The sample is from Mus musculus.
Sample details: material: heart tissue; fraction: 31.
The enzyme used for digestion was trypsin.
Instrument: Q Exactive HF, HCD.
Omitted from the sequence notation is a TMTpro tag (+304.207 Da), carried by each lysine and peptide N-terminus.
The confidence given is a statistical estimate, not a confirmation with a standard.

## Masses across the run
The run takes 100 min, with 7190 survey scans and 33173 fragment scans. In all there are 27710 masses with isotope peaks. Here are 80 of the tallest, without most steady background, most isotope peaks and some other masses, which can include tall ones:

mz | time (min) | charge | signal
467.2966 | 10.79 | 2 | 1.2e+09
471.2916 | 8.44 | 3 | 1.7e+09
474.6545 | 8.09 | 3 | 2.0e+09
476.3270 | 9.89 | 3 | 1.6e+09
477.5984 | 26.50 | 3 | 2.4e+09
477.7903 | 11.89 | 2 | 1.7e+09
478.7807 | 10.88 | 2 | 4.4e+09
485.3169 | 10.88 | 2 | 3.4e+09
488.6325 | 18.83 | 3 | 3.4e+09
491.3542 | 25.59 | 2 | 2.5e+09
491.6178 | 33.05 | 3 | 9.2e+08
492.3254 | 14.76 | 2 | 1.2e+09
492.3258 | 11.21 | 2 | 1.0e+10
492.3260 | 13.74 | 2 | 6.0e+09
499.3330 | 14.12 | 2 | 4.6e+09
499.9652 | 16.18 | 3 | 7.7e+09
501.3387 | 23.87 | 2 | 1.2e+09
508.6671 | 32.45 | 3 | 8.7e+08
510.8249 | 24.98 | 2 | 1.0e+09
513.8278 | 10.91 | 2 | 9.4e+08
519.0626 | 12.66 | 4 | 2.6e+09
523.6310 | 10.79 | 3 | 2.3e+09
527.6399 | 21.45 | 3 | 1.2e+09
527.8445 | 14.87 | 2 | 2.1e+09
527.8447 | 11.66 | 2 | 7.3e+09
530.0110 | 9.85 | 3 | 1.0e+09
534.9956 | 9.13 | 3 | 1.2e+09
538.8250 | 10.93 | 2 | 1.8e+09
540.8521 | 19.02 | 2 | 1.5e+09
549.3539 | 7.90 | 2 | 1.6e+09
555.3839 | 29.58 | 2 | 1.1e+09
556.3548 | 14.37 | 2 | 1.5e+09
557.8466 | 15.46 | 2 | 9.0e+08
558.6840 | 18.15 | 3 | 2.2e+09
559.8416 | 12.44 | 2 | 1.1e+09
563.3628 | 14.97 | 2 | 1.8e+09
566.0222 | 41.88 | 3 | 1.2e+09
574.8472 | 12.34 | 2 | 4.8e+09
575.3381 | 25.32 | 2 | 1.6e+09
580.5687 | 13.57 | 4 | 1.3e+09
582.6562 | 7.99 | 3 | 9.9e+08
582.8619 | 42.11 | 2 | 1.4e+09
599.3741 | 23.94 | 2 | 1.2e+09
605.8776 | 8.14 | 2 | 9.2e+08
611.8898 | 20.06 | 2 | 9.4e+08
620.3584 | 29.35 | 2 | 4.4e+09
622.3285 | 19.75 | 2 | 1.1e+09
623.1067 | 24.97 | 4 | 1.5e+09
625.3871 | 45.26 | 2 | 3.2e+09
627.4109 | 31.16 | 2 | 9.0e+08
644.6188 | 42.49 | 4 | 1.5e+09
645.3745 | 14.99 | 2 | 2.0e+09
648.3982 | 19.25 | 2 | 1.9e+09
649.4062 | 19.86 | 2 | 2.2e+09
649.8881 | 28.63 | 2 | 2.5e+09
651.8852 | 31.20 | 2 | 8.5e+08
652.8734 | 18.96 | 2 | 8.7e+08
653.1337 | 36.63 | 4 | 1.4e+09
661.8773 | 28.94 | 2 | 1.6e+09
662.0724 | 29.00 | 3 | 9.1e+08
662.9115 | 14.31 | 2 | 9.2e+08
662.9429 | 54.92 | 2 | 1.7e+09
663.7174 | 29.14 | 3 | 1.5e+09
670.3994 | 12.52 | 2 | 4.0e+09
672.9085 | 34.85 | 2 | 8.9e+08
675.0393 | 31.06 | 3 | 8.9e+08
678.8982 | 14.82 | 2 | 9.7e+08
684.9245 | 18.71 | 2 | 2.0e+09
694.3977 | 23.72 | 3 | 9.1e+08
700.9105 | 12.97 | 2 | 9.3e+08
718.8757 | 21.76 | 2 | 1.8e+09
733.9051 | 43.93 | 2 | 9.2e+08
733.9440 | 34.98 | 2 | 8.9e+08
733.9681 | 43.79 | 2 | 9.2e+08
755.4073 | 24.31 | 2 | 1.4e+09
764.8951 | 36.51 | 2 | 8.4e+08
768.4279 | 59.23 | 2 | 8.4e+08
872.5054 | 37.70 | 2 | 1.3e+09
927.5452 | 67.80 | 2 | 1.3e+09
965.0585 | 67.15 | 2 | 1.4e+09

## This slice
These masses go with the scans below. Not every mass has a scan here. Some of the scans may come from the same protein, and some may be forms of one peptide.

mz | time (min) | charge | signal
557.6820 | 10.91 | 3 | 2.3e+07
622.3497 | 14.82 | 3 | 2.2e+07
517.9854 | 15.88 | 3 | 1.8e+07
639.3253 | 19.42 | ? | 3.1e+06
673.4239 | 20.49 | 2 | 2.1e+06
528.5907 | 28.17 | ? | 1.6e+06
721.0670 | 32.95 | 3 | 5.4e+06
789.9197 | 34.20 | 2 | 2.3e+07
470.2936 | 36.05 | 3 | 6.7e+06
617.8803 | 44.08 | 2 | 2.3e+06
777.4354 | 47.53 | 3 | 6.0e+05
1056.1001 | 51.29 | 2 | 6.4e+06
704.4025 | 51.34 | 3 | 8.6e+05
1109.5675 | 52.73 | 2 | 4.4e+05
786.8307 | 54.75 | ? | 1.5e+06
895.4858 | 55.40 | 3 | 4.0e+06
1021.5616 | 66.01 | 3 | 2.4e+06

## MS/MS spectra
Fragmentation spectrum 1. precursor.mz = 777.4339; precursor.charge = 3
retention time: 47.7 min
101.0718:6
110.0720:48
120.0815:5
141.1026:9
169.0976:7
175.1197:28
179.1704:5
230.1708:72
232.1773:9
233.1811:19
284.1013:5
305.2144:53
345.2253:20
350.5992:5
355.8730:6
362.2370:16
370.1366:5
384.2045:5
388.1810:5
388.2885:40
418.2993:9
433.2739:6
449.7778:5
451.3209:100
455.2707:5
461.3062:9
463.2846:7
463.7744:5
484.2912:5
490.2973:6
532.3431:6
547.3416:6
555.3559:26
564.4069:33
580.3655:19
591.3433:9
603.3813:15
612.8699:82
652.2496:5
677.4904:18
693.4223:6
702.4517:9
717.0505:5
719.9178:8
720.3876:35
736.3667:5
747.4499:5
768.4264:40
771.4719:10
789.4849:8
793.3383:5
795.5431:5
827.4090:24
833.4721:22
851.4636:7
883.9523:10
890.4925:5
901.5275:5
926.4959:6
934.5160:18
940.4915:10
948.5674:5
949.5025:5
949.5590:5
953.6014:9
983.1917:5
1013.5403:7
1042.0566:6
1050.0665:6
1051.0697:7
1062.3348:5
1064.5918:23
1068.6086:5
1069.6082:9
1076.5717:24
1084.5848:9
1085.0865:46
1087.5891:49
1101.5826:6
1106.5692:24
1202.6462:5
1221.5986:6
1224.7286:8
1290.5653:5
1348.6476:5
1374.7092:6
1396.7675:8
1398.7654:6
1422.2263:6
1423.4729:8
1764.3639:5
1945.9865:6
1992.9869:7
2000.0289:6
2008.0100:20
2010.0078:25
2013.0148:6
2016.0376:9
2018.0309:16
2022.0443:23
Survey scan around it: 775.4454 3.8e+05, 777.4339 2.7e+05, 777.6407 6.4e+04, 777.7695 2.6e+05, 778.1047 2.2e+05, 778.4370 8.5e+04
Ranking: {"GTQEITGDDRFELIK": "99%"}
Protein: Titin (Ttn, A2ASS6)
Peak labels:
101.07: imm(Q)
120.08: imm(F)
305.21: tag ion
362.24: b1
451.32: y1
463.28: b2
555.36: y6++
564.41: y2
591.34: b3
612.87: y7++
677.49: y3
720.39: b4
827.41: b12++
833.47: b5
883.95: b13++
934.52: b6
940.49: b14++
953.60: y5
1106.57: b8
1221.60: b9
1224.73: y7

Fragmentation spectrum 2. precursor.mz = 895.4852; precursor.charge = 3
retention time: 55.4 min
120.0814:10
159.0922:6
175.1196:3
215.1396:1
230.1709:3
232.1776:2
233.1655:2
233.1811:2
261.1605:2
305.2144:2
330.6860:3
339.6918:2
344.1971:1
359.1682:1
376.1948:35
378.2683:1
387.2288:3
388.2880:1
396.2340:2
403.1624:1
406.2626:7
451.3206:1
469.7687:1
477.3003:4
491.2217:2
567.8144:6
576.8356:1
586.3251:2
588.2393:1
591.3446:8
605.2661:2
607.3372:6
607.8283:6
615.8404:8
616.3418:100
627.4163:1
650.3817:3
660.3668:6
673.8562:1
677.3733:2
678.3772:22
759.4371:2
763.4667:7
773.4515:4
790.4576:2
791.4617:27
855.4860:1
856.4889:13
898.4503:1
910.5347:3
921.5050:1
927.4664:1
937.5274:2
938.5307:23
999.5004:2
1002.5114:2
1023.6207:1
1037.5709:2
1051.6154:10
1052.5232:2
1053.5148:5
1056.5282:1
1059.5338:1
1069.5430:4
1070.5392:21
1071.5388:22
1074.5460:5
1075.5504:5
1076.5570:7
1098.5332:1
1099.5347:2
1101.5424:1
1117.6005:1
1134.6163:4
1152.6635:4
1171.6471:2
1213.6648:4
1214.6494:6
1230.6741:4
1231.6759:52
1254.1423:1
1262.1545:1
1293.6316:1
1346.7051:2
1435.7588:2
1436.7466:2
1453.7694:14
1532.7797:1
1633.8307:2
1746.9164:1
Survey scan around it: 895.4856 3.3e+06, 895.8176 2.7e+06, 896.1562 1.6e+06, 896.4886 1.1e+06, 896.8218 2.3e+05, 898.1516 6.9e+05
Ranking: {"TANSIFLTWDPPKNDGGSR": "99%"}
Protein: Titin (Ttn, A2ASS6)
Peak labels:
120.08: imm(F)
159.09: imm(W)
175.12: y1
215.14: internal-LT
233.17: internal-IF-CO
261.16: internal-IF
305.21: tag ion
359.17: y4-NH3
376.19: y4
378.27: a1
403.16: internal-TWD
406.26: b1
477.30: b2
491.22: y5
567.81: y8++
588.24: y6-NH3
591.34: b3
605.27: y6
607.34: y9-H2O++
607.83: y9-NH3++
616.34: y9++
627.42: internal-PPK
650.38: a4
660.37: b4-H2O
673.86: y10++
678.38: b4
759.44: internal-PKND
763.47: a5
773.45: b5-H2O
791.46: b5
856.49: internal-PPKND
910.53: a6
921.51: b6-NH3
938.53: b6
1023.62: a7
1037.57: y7
1051.62: b7
1117.60: y8-NH3
1134.62: y8
1152.66: b8
1213.66: y9-H2O
1214.65: y9-NH3
1231.68: y9
1346.71: y10
1435.76: b10-H2O
1436.75: b10-NH3
1453.77: b10
1532.78: y11
1633.83: y12
1746.92: y13

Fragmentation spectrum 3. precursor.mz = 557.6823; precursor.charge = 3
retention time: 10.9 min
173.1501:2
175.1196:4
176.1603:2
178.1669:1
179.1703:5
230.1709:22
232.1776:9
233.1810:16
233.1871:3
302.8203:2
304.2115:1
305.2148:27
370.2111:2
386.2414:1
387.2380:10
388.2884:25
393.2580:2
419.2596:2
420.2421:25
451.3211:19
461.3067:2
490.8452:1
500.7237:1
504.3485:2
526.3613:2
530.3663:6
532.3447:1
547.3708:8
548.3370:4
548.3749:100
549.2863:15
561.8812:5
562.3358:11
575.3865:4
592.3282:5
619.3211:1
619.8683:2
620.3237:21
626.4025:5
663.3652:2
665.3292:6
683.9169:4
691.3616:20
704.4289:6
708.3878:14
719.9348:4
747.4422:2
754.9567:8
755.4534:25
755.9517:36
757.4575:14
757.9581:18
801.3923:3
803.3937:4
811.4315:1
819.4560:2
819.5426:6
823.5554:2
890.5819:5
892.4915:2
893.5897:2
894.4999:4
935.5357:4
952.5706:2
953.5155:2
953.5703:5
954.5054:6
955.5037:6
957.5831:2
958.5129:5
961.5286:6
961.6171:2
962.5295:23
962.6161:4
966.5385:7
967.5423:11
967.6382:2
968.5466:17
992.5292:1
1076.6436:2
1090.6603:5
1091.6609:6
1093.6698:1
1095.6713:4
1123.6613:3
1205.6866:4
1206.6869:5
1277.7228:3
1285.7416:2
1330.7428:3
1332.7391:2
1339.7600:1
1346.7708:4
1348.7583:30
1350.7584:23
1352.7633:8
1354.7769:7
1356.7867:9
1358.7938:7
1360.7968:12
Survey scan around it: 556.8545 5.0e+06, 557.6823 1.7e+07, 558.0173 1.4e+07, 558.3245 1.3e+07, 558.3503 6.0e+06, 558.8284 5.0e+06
Ranking: {"DEAAKPK": "99%"}
Protein: Titin (Ttn, A2ASS6)
Peak labels:
305.21: tag ion
420.24: b1
451.32: y1
490.85: y3++
526.36: y4++
530.37: y2-H2O
548.37: y2
549.29: b2
561.88: y5++
562.34: b5++
575.39: internal-AAK
592.33: a3
620.32: b3
626.40: y6++
663.37: a4
691.36: b4
704.43: internal-EAAK
1095.67: a5
1123.66: b5

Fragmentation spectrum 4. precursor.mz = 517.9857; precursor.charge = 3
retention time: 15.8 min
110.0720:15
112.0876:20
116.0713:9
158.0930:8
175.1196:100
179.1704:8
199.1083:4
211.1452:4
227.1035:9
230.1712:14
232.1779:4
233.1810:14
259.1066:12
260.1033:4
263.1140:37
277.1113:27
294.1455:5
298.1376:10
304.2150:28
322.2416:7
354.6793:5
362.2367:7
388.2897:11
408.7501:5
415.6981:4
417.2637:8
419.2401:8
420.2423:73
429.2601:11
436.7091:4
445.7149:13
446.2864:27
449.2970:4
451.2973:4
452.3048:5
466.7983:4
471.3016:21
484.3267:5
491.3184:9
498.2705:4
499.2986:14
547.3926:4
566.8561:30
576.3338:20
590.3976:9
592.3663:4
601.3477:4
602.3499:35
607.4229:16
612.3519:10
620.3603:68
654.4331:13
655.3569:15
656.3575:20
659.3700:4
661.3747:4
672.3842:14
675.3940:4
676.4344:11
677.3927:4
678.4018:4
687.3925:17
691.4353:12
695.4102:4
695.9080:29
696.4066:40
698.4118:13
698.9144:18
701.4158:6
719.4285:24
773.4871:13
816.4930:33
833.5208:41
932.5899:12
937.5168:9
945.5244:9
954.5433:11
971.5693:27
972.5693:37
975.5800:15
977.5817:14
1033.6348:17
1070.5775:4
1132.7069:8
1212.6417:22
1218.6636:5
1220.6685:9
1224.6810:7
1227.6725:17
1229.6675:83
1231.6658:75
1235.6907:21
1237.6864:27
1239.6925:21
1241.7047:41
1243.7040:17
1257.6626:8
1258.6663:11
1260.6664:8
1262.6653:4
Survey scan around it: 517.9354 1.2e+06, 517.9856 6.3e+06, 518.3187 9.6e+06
Ranking: {"DVTVPEKR": "99%"}
Protein: Titin (Ttn, A2ASS6)
Peak labels:
112.09: imm(R-NH3)
158.09: y1-NH3
175.12: y1
304.22: y2++
408.75: y4-NH3++
417.26: y4++
420.24: b1
466.80: y5++
491.32: a2
566.86: y7++
590.40: y2-NH3
592.37: a3
602.35: b3-H2O
607.42: y2
620.36: b3
691.44: a4
701.42: b4-H2O
719.43: b4
833.52: y4
932.59: y5
945.52: b6
1033.63: y6
1132.71: y7

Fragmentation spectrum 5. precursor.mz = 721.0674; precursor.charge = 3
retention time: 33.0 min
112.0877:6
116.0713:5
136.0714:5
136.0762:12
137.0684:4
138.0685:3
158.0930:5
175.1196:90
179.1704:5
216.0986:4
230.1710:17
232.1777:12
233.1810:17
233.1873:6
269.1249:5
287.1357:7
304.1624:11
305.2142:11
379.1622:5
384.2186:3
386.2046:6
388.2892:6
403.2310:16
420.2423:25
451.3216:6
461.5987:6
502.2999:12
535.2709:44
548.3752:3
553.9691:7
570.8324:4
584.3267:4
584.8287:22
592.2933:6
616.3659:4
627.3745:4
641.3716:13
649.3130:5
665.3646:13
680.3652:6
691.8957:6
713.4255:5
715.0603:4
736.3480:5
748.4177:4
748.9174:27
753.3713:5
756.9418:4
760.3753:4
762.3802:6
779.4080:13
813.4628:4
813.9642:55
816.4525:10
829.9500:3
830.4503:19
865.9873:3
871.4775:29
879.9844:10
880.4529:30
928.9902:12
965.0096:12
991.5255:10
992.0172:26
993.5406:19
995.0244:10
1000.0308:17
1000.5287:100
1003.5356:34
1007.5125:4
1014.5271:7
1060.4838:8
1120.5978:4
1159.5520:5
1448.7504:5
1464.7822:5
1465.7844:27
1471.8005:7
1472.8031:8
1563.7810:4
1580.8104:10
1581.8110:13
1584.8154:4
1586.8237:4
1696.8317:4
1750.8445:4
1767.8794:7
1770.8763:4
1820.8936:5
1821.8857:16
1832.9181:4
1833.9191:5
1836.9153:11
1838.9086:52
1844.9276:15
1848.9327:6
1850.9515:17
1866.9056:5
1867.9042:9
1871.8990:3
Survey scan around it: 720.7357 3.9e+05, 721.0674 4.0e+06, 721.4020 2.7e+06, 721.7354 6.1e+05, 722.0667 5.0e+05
Ranking: {"DDGGSKITNYVVER": "99%"}
Protein: Titin (Ttn, A2ASS6)
Peak labels:
112.09: imm(R-NH3)
136.08: imm(Y)
158.09: y1-NH3
175.12: y1
216.10: internal-TN
287.14: y2-NH3
304.16: y2
305.21: tag ion
379.16: internal-TNY
386.20: y3-NH3
403.23: y3
420.24: b1
502.30: y4
535.27: b2
584.83: b6++
592.29: b3
641.37: b7++
649.31: b4
665.36: y5
691.90: b8++
713.43: y9++
715.06: prec-H2O+++
736.35: b5
748.92: b9++
756.94: y10++
762.38: y6-NH3
779.41: y6
813.96: y12++
830.45: b10++
871.48: y13++
879.98: b11++
880.45: y7
993.54: y8

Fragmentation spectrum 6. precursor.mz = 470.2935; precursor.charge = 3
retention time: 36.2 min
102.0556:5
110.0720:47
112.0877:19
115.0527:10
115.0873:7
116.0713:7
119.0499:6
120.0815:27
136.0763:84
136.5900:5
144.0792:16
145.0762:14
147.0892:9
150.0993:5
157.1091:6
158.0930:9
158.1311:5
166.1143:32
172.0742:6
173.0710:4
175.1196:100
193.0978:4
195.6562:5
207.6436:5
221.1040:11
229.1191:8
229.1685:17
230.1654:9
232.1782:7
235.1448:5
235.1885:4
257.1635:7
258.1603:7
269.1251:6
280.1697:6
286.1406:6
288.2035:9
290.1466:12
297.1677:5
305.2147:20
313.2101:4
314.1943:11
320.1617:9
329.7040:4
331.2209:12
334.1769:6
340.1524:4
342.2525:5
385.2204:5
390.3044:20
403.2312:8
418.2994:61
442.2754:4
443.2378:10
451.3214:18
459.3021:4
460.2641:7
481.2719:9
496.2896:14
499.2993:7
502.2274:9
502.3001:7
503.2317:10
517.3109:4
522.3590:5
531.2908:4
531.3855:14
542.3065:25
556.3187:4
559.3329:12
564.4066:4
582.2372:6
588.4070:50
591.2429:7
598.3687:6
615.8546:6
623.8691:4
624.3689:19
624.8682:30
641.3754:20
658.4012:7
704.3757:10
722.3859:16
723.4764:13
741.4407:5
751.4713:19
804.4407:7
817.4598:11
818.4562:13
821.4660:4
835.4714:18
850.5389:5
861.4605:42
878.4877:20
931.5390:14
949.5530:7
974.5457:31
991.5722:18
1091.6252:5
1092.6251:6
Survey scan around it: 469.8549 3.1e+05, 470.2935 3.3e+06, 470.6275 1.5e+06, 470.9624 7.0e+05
Ranking: {"IIGYVVERR": "99%"}
Protein: Titin (Ttn, A2ASS6)
Peak labels:
102.06: imm(E)
112.09: imm(R-NH3)
136.08: imm(Y)
157.11: y1-H2O
158.09: y1-NH3
166.11: y2++
175.12: y1
229.12: internal-VE
280.17: y4++
305.21: tag ion
313.21: y2-H2O
314.19: y2-NH3
320.16: internal-GYV
329.70: y5++
331.22: y2
334.18: internal-IGY
385.22: internal-VER
390.30: a1
418.30: b1
443.24: y3-NH3
460.26: y3
496.29: y8++
531.39: b2
542.31: y4-NH3
559.33: y4
588.41: b3
641.38: y5-NH3
658.40: y5
723.48: a4
751.47: b4
804.44: y6-NH3
821.47: y6
850.54: b5
861.46: y7-NH3
878.49: y7
974.55: y8-NH3
991.57: y8

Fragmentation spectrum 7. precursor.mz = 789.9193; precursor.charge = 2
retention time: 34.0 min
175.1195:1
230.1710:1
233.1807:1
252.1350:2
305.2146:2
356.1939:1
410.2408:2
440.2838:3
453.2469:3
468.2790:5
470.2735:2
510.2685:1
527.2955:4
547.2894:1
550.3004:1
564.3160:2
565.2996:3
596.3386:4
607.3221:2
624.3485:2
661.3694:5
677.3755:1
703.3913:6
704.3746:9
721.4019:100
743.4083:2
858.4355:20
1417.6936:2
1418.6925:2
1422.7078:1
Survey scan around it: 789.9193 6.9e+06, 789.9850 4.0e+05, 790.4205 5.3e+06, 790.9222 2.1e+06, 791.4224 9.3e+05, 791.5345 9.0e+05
Ranking: {"YQFDPPGPPTR": "99%"}
Protein: Titin (Ttn, A2ASS6)
Peak labels:
175.12: y1
252.14: internal-PPG
305.21: tag ion
356.19: y3-NH3
440.28: a1
453.25: y4-NH3
468.28: b1
470.27: y4
510.27: y5-NH3
527.30: y5
547.29: internal-PPGPPT
596.34: b2
607.32: y6-NH3
624.35: y6
703.39: y7-H2O
704.37: y7-NH3
721.40: y7
743.41: b3
858.44: b4

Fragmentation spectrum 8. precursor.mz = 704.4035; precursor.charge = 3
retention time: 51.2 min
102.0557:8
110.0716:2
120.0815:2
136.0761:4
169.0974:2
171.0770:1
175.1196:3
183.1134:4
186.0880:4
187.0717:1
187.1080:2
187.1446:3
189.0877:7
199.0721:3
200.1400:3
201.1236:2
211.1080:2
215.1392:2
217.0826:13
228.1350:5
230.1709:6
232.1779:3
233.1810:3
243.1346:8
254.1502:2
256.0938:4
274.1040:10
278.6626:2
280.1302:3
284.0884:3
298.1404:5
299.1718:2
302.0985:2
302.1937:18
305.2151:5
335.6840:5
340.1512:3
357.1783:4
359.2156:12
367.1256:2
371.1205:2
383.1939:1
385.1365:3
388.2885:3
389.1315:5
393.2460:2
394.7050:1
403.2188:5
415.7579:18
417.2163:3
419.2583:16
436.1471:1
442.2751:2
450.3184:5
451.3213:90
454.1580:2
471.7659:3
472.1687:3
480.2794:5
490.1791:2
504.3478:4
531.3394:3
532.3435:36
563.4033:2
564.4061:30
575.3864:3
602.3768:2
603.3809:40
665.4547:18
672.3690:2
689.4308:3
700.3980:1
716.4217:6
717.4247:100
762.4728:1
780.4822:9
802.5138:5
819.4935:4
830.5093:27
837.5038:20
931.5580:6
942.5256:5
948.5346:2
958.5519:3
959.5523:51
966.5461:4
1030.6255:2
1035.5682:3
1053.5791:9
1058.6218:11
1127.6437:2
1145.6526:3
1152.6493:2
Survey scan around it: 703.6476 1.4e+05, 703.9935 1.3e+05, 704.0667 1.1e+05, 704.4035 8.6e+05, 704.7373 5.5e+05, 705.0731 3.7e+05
Ranking: {"NLANLEVSEGDTIK": "99%"}
Protein: Titin (Ttn, A2ASS6)
Peak labels:
102.06: imm(E)
169.10: internal-VS-H2O
186.09: internal-AN
187.07: internal-EG
187.11: internal-VS
187.14: internal-TI-CO
189.09: internal-SE-CO
199.07: internal-SE-H2O
200.14: internal-NL-CO
215.14: internal-TI
217.08: internal-SE
228.14: internal-NL
243.13: internal-LE
256.09: internal-SEG-H2O
274.10: internal-SEG
284.09: internal-EGD-H2O
299.17: internal-LAN
302.10: internal-EGD
305.22: tag ion
357.18: internal-NLE
389.13: internal-SEGD
419.26: b1
451.32: y1
504.35: a2
532.34: b2
564.41: y2
575.39: a3
603.38: b3
665.45: y3
689.43: a4
700.40: b4-NH3
717.42: b4
762.47: y4-H2O
780.48: y4
802.51: a5
819.49: y5-H2O
830.51: b5
837.50: y5
931.56: a6
942.53: b6-NH3
948.53: y6-H2O
959.55: b6
966.55: y6
1030.63: a7
1035.57: y7-H2O
1053.58: y7
1058.62: b7
1127.64: b8-H2O
1145.65: b8
1152.65: y8

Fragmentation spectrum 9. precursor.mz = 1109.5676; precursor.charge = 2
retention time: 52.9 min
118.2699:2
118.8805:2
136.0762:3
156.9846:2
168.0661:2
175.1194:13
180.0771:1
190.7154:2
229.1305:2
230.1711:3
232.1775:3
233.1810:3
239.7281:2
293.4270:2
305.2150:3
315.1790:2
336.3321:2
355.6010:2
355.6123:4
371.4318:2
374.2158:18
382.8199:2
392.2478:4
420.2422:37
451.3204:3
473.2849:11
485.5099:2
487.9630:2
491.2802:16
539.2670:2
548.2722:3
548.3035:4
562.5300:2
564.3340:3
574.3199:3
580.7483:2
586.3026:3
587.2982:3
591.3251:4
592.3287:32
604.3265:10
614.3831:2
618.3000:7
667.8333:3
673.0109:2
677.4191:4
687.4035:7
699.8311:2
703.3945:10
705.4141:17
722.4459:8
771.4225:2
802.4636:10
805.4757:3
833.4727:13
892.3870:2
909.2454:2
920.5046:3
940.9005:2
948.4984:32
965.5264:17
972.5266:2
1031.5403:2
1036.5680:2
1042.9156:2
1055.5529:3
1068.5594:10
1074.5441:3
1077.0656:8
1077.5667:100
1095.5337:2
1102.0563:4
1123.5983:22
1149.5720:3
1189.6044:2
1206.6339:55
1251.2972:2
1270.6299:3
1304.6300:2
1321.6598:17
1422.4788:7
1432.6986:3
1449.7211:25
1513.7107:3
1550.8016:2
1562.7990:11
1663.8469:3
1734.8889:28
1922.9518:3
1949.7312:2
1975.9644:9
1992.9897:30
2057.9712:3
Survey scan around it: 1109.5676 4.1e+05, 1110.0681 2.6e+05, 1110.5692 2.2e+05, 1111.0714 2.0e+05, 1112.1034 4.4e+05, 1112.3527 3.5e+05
Ranking: {"DATLQDM(ox)GTYVVMVGAAR": "99%"}
Protein: Titin (Ttn, A2ASS6)
Peak labels:
136.08: imm(Y)
175.12: y1
229.13: y2-NH3
305.22: tag ion
374.22: y4
392.25: a1
420.24: b1
473.28: y5
491.28: b2
564.33: a3
574.32: b3-H2O
587.30: y6-NH3
592.33: b3
604.33: y6
677.42: a4
687.40: b4-H2O
703.39: y7
705.41: b4
802.46: y8
805.48: a5
833.47: b5
920.50: a6
948.50: b6
965.53: y9
1031.54: b7-CH4SO
1077.57: prec-CH4SO++
1095.53: b7
1123.60: y11
1189.60: b9-CH4SO
1206.63: y12-CH4SO
1270.63: y12
1321.66: y13-CH4SO
1449.72: y14-CH4SO
1513.71: y14
1550.80: b12-CH4SO
1562.80: y15-CH4SO
1663.85: y16-CH4SO
1734.89: y17-CH4SO

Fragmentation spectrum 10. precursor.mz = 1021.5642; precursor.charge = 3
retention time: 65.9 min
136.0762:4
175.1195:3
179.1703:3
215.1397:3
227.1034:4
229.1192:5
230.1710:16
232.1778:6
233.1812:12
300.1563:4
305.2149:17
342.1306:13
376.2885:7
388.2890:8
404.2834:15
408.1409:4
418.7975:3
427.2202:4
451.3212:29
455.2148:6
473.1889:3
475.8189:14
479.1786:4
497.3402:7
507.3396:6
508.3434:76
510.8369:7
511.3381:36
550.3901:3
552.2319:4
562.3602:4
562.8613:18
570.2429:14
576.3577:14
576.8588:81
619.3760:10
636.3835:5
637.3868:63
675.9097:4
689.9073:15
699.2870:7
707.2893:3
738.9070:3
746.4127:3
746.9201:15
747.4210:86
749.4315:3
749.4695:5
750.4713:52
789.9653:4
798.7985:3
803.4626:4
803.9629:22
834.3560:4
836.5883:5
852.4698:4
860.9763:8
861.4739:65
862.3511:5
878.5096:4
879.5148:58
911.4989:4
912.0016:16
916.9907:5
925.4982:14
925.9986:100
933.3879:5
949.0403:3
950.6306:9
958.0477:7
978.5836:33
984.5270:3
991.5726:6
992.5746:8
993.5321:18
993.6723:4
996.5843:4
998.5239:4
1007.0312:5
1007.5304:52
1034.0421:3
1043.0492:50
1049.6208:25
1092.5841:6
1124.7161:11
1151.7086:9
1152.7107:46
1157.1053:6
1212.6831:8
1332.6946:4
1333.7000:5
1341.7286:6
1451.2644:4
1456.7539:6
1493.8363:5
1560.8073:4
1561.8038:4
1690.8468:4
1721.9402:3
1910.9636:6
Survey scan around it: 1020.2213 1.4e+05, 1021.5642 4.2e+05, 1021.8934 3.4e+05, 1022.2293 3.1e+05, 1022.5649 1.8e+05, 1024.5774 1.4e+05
Ranking: {"VKNAMPEDIDEYAVEIEGK": "99%"}
Protein: Titin (Ttn, A2ASS6)
Peak labels:
136.08: imm(Y)
227.10: internal-PE
229.12: internal-DI
300.16: internal-AVE
305.21: tag ion
342.13: internal-PED
376.29: a1
404.28: b1
408.14: internal-DEY
418.80: b2++
451.32: y1
455.21: internal-PEDI
473.19: internal-EDID
475.82: b3++
479.18: internal-DEYA
508.34: y2
511.34: b4++
570.24: internal-PEDID
576.86: b5++
619.38: y3-H2O
637.39: y3
689.91: b7++
699.29: internal-PEDIDE
738.91: b8-NH3++
747.42: b8++
749.43: internal-KNAM
750.47: y4
803.96: b9++
836.59: b2
852.47: b10-H2O++
861.47: b10++
879.51: y5
916.99: b11-H2O++
926.00: b11++
950.63: b3
978.58: y6
998.52: b12-H2O++
1007.53: b12++
1034.04: b13-H2O++
1043.05: b13++
1049.62: y7
1092.58: b14++
1124.72: a5
1152.71: b5
1157.11: b15++
1212.68: y8
1341.73: y9
1456.75: y10
1493.84: b8
1721.94: b10
1910.96: y14

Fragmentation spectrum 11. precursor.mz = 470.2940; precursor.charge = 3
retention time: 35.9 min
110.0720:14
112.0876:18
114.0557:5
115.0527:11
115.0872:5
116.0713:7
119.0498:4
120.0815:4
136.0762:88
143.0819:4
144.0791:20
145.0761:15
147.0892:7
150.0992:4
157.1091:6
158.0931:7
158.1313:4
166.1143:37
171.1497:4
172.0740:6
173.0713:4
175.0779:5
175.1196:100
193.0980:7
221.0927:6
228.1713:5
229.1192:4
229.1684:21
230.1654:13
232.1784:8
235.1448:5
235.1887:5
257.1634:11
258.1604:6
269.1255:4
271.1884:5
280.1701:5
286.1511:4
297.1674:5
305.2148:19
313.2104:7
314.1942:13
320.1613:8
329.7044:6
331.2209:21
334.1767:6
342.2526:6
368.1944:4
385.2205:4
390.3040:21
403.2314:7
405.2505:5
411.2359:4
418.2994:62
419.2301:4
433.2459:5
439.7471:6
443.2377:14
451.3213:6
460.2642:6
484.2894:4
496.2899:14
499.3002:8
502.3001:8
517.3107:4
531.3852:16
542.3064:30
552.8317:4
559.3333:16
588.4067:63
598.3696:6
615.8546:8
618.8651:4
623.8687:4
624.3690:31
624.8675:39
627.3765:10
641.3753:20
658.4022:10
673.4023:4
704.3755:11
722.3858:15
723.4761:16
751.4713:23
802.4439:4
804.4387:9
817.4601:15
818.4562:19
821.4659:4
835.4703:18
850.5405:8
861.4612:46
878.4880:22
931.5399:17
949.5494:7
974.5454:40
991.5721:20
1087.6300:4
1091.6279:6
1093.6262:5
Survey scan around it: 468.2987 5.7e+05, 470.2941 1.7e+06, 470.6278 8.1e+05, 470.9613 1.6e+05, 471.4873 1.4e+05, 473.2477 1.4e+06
Same precursor as scan 6 and at about the same time. The peaks in common include scan 6's y4, y4++, y5, y5++, y6, y7, y8 and y8++.
Ranking: {"IIGYVVERR": "99%"}
Protein: Titin (Ttn, A2ASS6)
Peak labels:
112.09: imm(R-NH3)
136.08: imm(Y)
157.11: y1-H2O
158.09: y1-NH3
166.11: y2++
175.12: y1
193.10: internal-GY-CO
221.09: internal-GY
229.12: internal-VE
280.17: y4++
286.15: internal-ER
305.21: tag ion
313.21: y2-H2O
314.19: y2-NH3
320.16: internal-GYV
329.70: y5++
331.22: y2
334.18: internal-IGY
385.22: internal-VER
390.30: a1
411.24: y6++
418.30: b1
419.23: internal-GYVV
433.25: internal-IGYV
439.75: y7++
443.24: y3-NH3
460.26: y3
484.29: internal-VVER
496.29: y8++
531.39: b2
542.31: y4-NH3
559.33: y4
588.41: b3
641.38: y5-NH3
658.40: y5
723.48: a4
751.47: b4
804.44: y6-NH3
821.47: y6
850.54: b5
861.46: y7-NH3
878.49: y7
974.55: y8-NH3
991.57: y8

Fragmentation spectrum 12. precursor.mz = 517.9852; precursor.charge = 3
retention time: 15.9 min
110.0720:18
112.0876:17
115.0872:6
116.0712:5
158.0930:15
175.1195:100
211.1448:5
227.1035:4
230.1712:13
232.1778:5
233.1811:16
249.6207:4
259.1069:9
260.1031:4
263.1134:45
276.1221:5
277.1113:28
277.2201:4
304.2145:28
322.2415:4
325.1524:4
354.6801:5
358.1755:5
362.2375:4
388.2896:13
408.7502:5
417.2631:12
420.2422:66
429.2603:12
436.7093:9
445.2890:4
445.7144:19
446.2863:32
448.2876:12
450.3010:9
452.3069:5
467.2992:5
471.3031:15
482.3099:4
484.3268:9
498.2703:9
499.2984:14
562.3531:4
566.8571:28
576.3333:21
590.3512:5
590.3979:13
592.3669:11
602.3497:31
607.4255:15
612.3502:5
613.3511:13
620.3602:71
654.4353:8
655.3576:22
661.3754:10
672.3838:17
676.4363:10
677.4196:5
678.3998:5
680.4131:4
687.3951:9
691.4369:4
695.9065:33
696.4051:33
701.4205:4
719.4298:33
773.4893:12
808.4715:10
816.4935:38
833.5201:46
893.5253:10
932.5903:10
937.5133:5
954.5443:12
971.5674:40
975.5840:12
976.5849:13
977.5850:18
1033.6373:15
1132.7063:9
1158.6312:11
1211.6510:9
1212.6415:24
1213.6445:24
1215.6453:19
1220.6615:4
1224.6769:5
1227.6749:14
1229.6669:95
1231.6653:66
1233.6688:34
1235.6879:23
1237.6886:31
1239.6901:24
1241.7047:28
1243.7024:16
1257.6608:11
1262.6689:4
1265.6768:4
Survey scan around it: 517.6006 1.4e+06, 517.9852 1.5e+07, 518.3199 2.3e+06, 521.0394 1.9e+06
The same precursor as scan 4 and at about the same time. The peaks in common include that scan's y2, y2++, y4, y4++, y5, y6, y7 and y7++.
Ranking: {"DVTVPEKR": "99%"}
Protein: Titin (Ttn, A2ASS6)
Peak labels:
112.09: imm(R-NH3)
158.09: y1-NH3
175.12: y1
304.21: y2++
408.75: y4-NH3++
417.26: y4++
420.24: b1
566.86: y7++
590.40: y2-NH3
592.37: a3
602.35: b3-H2O
607.43: y2
620.36: b3
680.41: b7-H2O++
691.44: a4
701.42: b4-H2O
719.43: b4
833.52: y4
932.59: y5
1033.64: y6
1132.71: y7

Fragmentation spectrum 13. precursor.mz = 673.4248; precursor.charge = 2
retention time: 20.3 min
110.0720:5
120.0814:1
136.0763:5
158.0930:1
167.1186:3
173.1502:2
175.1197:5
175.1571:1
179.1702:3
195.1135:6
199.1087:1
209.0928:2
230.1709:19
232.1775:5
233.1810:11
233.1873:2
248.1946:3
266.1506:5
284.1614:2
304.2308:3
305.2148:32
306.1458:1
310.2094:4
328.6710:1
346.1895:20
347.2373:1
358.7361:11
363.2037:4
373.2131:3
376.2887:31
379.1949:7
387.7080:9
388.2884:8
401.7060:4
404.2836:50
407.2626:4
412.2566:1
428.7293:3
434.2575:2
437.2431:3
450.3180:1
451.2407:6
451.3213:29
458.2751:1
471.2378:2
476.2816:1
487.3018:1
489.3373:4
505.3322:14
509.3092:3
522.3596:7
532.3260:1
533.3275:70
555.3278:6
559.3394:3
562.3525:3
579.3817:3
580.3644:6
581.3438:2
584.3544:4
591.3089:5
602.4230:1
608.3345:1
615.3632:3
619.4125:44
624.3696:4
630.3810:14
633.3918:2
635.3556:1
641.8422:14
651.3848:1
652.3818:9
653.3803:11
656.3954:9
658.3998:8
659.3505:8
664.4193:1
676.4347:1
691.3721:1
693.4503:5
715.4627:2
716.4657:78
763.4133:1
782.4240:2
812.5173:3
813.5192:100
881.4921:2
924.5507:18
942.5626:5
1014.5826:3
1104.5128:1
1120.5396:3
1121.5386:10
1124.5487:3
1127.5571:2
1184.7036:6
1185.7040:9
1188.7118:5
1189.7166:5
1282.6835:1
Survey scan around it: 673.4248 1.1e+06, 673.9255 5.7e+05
Ranking: {"VEPPPAK": "99%"}
Protein: Titin (Ttn, A2ASS6) (or a close relative)
Peak labels:
167.12: internal-PP-CO
195.11: internal-PP
266.15: internal-PPA
305.21: tag ion
358.74: y4++
363.20: internal-PPPA
376.29: a1
404.28: b1
407.26: y5++
451.32: y1
505.33: a2
522.36: y2
533.33: b2
619.41: y3
630.38: b3
664.42: prec-H2O++
716.47: y4
813.52: y5
924.55: y6-H2O
942.56: y6

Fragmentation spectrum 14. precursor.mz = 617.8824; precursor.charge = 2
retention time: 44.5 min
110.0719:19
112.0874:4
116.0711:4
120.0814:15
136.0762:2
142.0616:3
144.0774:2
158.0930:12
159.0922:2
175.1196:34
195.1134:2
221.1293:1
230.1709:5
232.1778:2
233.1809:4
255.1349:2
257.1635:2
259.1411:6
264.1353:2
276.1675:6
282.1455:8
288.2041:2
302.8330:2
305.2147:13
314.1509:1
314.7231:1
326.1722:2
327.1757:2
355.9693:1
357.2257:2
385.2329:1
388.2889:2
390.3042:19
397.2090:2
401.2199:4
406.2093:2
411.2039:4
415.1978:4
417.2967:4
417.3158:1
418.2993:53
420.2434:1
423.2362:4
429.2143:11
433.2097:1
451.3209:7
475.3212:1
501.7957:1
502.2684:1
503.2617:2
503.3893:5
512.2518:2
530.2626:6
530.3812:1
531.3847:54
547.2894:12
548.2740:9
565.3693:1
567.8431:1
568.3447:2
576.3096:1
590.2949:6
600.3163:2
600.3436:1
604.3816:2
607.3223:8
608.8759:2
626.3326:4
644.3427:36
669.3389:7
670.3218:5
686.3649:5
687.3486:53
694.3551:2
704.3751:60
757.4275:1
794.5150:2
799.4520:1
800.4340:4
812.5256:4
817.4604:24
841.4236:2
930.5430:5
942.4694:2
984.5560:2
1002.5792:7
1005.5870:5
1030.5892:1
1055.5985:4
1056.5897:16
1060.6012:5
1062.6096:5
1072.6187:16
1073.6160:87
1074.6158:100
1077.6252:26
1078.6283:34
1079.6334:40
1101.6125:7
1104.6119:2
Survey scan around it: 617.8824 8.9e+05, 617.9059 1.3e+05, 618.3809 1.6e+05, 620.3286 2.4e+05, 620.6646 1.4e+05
Ranking: {"IIPPSFTR": "98%"}
Protein: Titin (Ttn, A2ASS6)
Peak labels:
112.09: imm(R-NH3)
120.08: imm(F)
158.09: y1-NH3
175.12: y1
259.14: y2-NH3
264.14: internal-PPS-H2O
276.17: y2
282.15: internal-PPS
305.21: tag ion
390.30: a1
406.21: y3-NH3
418.30: b1
423.24: y3
429.21: internal-PPSF
433.21: internal-PSFT
503.39: a2
530.26: internal-PPSFT
531.38: b2
590.29: y5-NH3
607.32: y5
608.88: prec-H2O++
686.36: y6-H2O
687.35: y6-NH3
704.38: y6
794.52: b5-H2O
799.45: y7-H2O
800.43: y7-NH3
812.53: b5
817.46: y7

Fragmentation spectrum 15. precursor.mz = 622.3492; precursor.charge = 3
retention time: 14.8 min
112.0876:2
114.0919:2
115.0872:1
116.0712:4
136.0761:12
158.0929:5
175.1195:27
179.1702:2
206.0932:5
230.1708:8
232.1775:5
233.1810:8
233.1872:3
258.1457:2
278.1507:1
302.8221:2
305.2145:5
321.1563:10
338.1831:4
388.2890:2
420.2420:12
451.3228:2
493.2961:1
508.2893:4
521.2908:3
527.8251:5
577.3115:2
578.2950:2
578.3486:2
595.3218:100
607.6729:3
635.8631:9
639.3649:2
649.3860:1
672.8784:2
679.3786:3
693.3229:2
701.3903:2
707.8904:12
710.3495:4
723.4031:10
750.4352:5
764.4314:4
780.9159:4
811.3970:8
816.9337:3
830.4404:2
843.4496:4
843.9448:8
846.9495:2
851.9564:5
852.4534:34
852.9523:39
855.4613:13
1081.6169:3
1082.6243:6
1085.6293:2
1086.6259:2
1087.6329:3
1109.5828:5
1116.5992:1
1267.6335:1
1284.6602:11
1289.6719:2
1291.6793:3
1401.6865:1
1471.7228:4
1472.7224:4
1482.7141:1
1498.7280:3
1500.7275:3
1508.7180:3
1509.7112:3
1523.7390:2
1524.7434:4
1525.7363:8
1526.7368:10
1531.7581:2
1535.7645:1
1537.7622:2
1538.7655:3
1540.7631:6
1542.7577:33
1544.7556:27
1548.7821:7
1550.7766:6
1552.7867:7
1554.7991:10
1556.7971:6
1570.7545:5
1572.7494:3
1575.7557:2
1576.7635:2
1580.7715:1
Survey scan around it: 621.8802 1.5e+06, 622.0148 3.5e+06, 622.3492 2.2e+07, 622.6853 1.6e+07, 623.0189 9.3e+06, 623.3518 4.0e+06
Ranking: {"DTTKTDSGLYR": "99%"}
Protein: Titin (Ttn, A2ASS6)
Peak labels:
112.09: imm(R-NH3)
136.08: imm(Y)
158.09: y1-NH3
175.12: y1
258.15: internal-SGL
305.21: tag ion
321.16: y2-NH3
338.18: y2
420.24: b1
493.30: a2
508.29: y4
521.29: b2
527.83: b4++
577.31: y5-H2O
578.30: y5-NH3
578.35: b5++
595.32: y5
635.86: b6++
649.39: internal-KTD
672.88: y9++
679.38: b7++
693.32: y6-NH3
707.89: b8++
710.35: y6
723.40: y10++
750.44: internal-TKTD
764.43: b9++
811.40: y7

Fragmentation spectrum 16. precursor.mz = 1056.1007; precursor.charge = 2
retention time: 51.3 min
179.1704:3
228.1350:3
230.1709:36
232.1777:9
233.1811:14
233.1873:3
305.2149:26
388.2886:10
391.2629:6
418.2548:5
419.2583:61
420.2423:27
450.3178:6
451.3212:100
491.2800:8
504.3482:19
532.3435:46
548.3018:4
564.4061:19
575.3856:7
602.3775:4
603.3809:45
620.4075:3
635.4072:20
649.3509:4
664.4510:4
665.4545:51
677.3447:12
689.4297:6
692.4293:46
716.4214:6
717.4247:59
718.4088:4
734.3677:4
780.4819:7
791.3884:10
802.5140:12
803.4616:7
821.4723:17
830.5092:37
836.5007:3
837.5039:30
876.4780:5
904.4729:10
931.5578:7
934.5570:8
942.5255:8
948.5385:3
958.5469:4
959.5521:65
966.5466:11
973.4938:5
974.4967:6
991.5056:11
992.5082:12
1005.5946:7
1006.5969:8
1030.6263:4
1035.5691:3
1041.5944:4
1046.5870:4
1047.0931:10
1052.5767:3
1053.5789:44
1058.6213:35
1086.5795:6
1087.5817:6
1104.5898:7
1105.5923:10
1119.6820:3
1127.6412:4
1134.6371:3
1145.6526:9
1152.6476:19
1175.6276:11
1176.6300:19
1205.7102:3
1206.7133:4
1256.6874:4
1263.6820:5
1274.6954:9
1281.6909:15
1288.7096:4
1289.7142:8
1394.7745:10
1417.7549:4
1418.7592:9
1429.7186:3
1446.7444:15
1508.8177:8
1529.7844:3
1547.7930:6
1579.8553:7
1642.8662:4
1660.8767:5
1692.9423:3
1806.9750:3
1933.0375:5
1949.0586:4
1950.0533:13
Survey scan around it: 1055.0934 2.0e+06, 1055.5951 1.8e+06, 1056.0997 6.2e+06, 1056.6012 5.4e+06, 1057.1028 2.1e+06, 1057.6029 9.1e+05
The same neutral mass as scan 8, at another charge and at about the same time. Shared peaks include that scan's y1, y2, y3, y4, y5, y6, y7 and y8.
Ranking: {"NLANLEVSEGDTIK": "99%"}
Protein: Titin (Ttn, A2ASS6)
Peak labels:
228.14: internal-NL
305.21: tag ion
391.26: a1
419.26: b1
451.32: y1
504.35: a2
532.34: b2
564.41: y2
575.39: a3
603.38: b3
665.45: y3
689.43: a4
717.42: b4
780.48: y4
802.51: a5
830.51: b5
837.50: y5
931.56: a6
942.53: b6-NH3
948.54: y6-H2O
959.55: b6
966.55: y6
1030.63: a7
1035.57: y7-H2O
1041.59: b7-NH3
1047.09: prec-H2O++
1053.58: y7
1058.62: b7
1127.64: b8-H2O
1134.64: y8-H2O
1145.65: b8
1152.65: y8
1256.69: b9-H2O
1263.68: y9-H2O
1274.70: b9
1281.69: y9
1394.77: y10
1418.76: a11
1429.72: b11-NH3
1446.74: b11
1508.82: y11
1529.78: b12-H2O
1547.79: b12
1579.86: y12
1642.87: b13-H2O
1660.88: b13
1692.94: y13
Likely interfering peptide: DAGEGGLSLAIEGPSK, 2+, precursor 1055.09. Ions: b2 491.28, b3 548.30, y3 635.41, b4 677.34, y4 692.43, b5 734.37, b6 791.39, y5 821.47, b7 904.47, y6 934.56, b8 991.51, y7 1005.59, b9 1104.59, b10 1175.63, y9 1205.71, b11 1288.71, b12 1417.75

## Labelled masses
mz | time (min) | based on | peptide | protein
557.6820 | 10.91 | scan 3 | DEAAKPK | Ttn
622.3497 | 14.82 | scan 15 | DTTKTDSGLYR | Ttn
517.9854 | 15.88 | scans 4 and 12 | DVTVPEKR | Ttn
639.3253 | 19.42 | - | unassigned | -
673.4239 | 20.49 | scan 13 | VEPPPAK | Ttn (or a close relative)
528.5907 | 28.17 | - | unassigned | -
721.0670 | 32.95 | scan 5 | DDGGSKITNYVVER | Ttn
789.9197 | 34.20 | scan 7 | YQFDPPGPPTR | Ttn
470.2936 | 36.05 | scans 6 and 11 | IIGYVVERR | Ttn
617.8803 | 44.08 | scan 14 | IIPPSFTR | Ttn
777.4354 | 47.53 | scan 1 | GTQEITGDDRFELIK | Ttn
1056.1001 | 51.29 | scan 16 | NLANLEVSEGDTIK | Ttn
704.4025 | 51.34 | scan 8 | NLANLEVSEGDTIK | Ttn
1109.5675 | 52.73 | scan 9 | DATLQDM(ox)GTYVVMVGAAR | Ttn
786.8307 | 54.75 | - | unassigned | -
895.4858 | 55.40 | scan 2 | TANSIFLTWDPPKNDGGSR | Ttn
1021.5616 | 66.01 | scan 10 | VKNAMPEDIDEYAVEIEGK | Ttn

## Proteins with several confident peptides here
- Scans 1, 2, 3, 4, 5, 6, 7, 8, 9, 10, 11, 12, 13, 14, 15 and 16: 13 peptides of Titin (Ttn, A2ASS6). These scans cover residues 8567-8574, 9404-9414, 10929-10935, 12853-12859, 13155-13173, 13283-13290, 13664-13678, 14257-14270, 14401-14418, 14910-14918, 15389-15407, 15598-15611 and 15667-15677 of its 35213 residues. 1 of the peptides could also come from a close relative.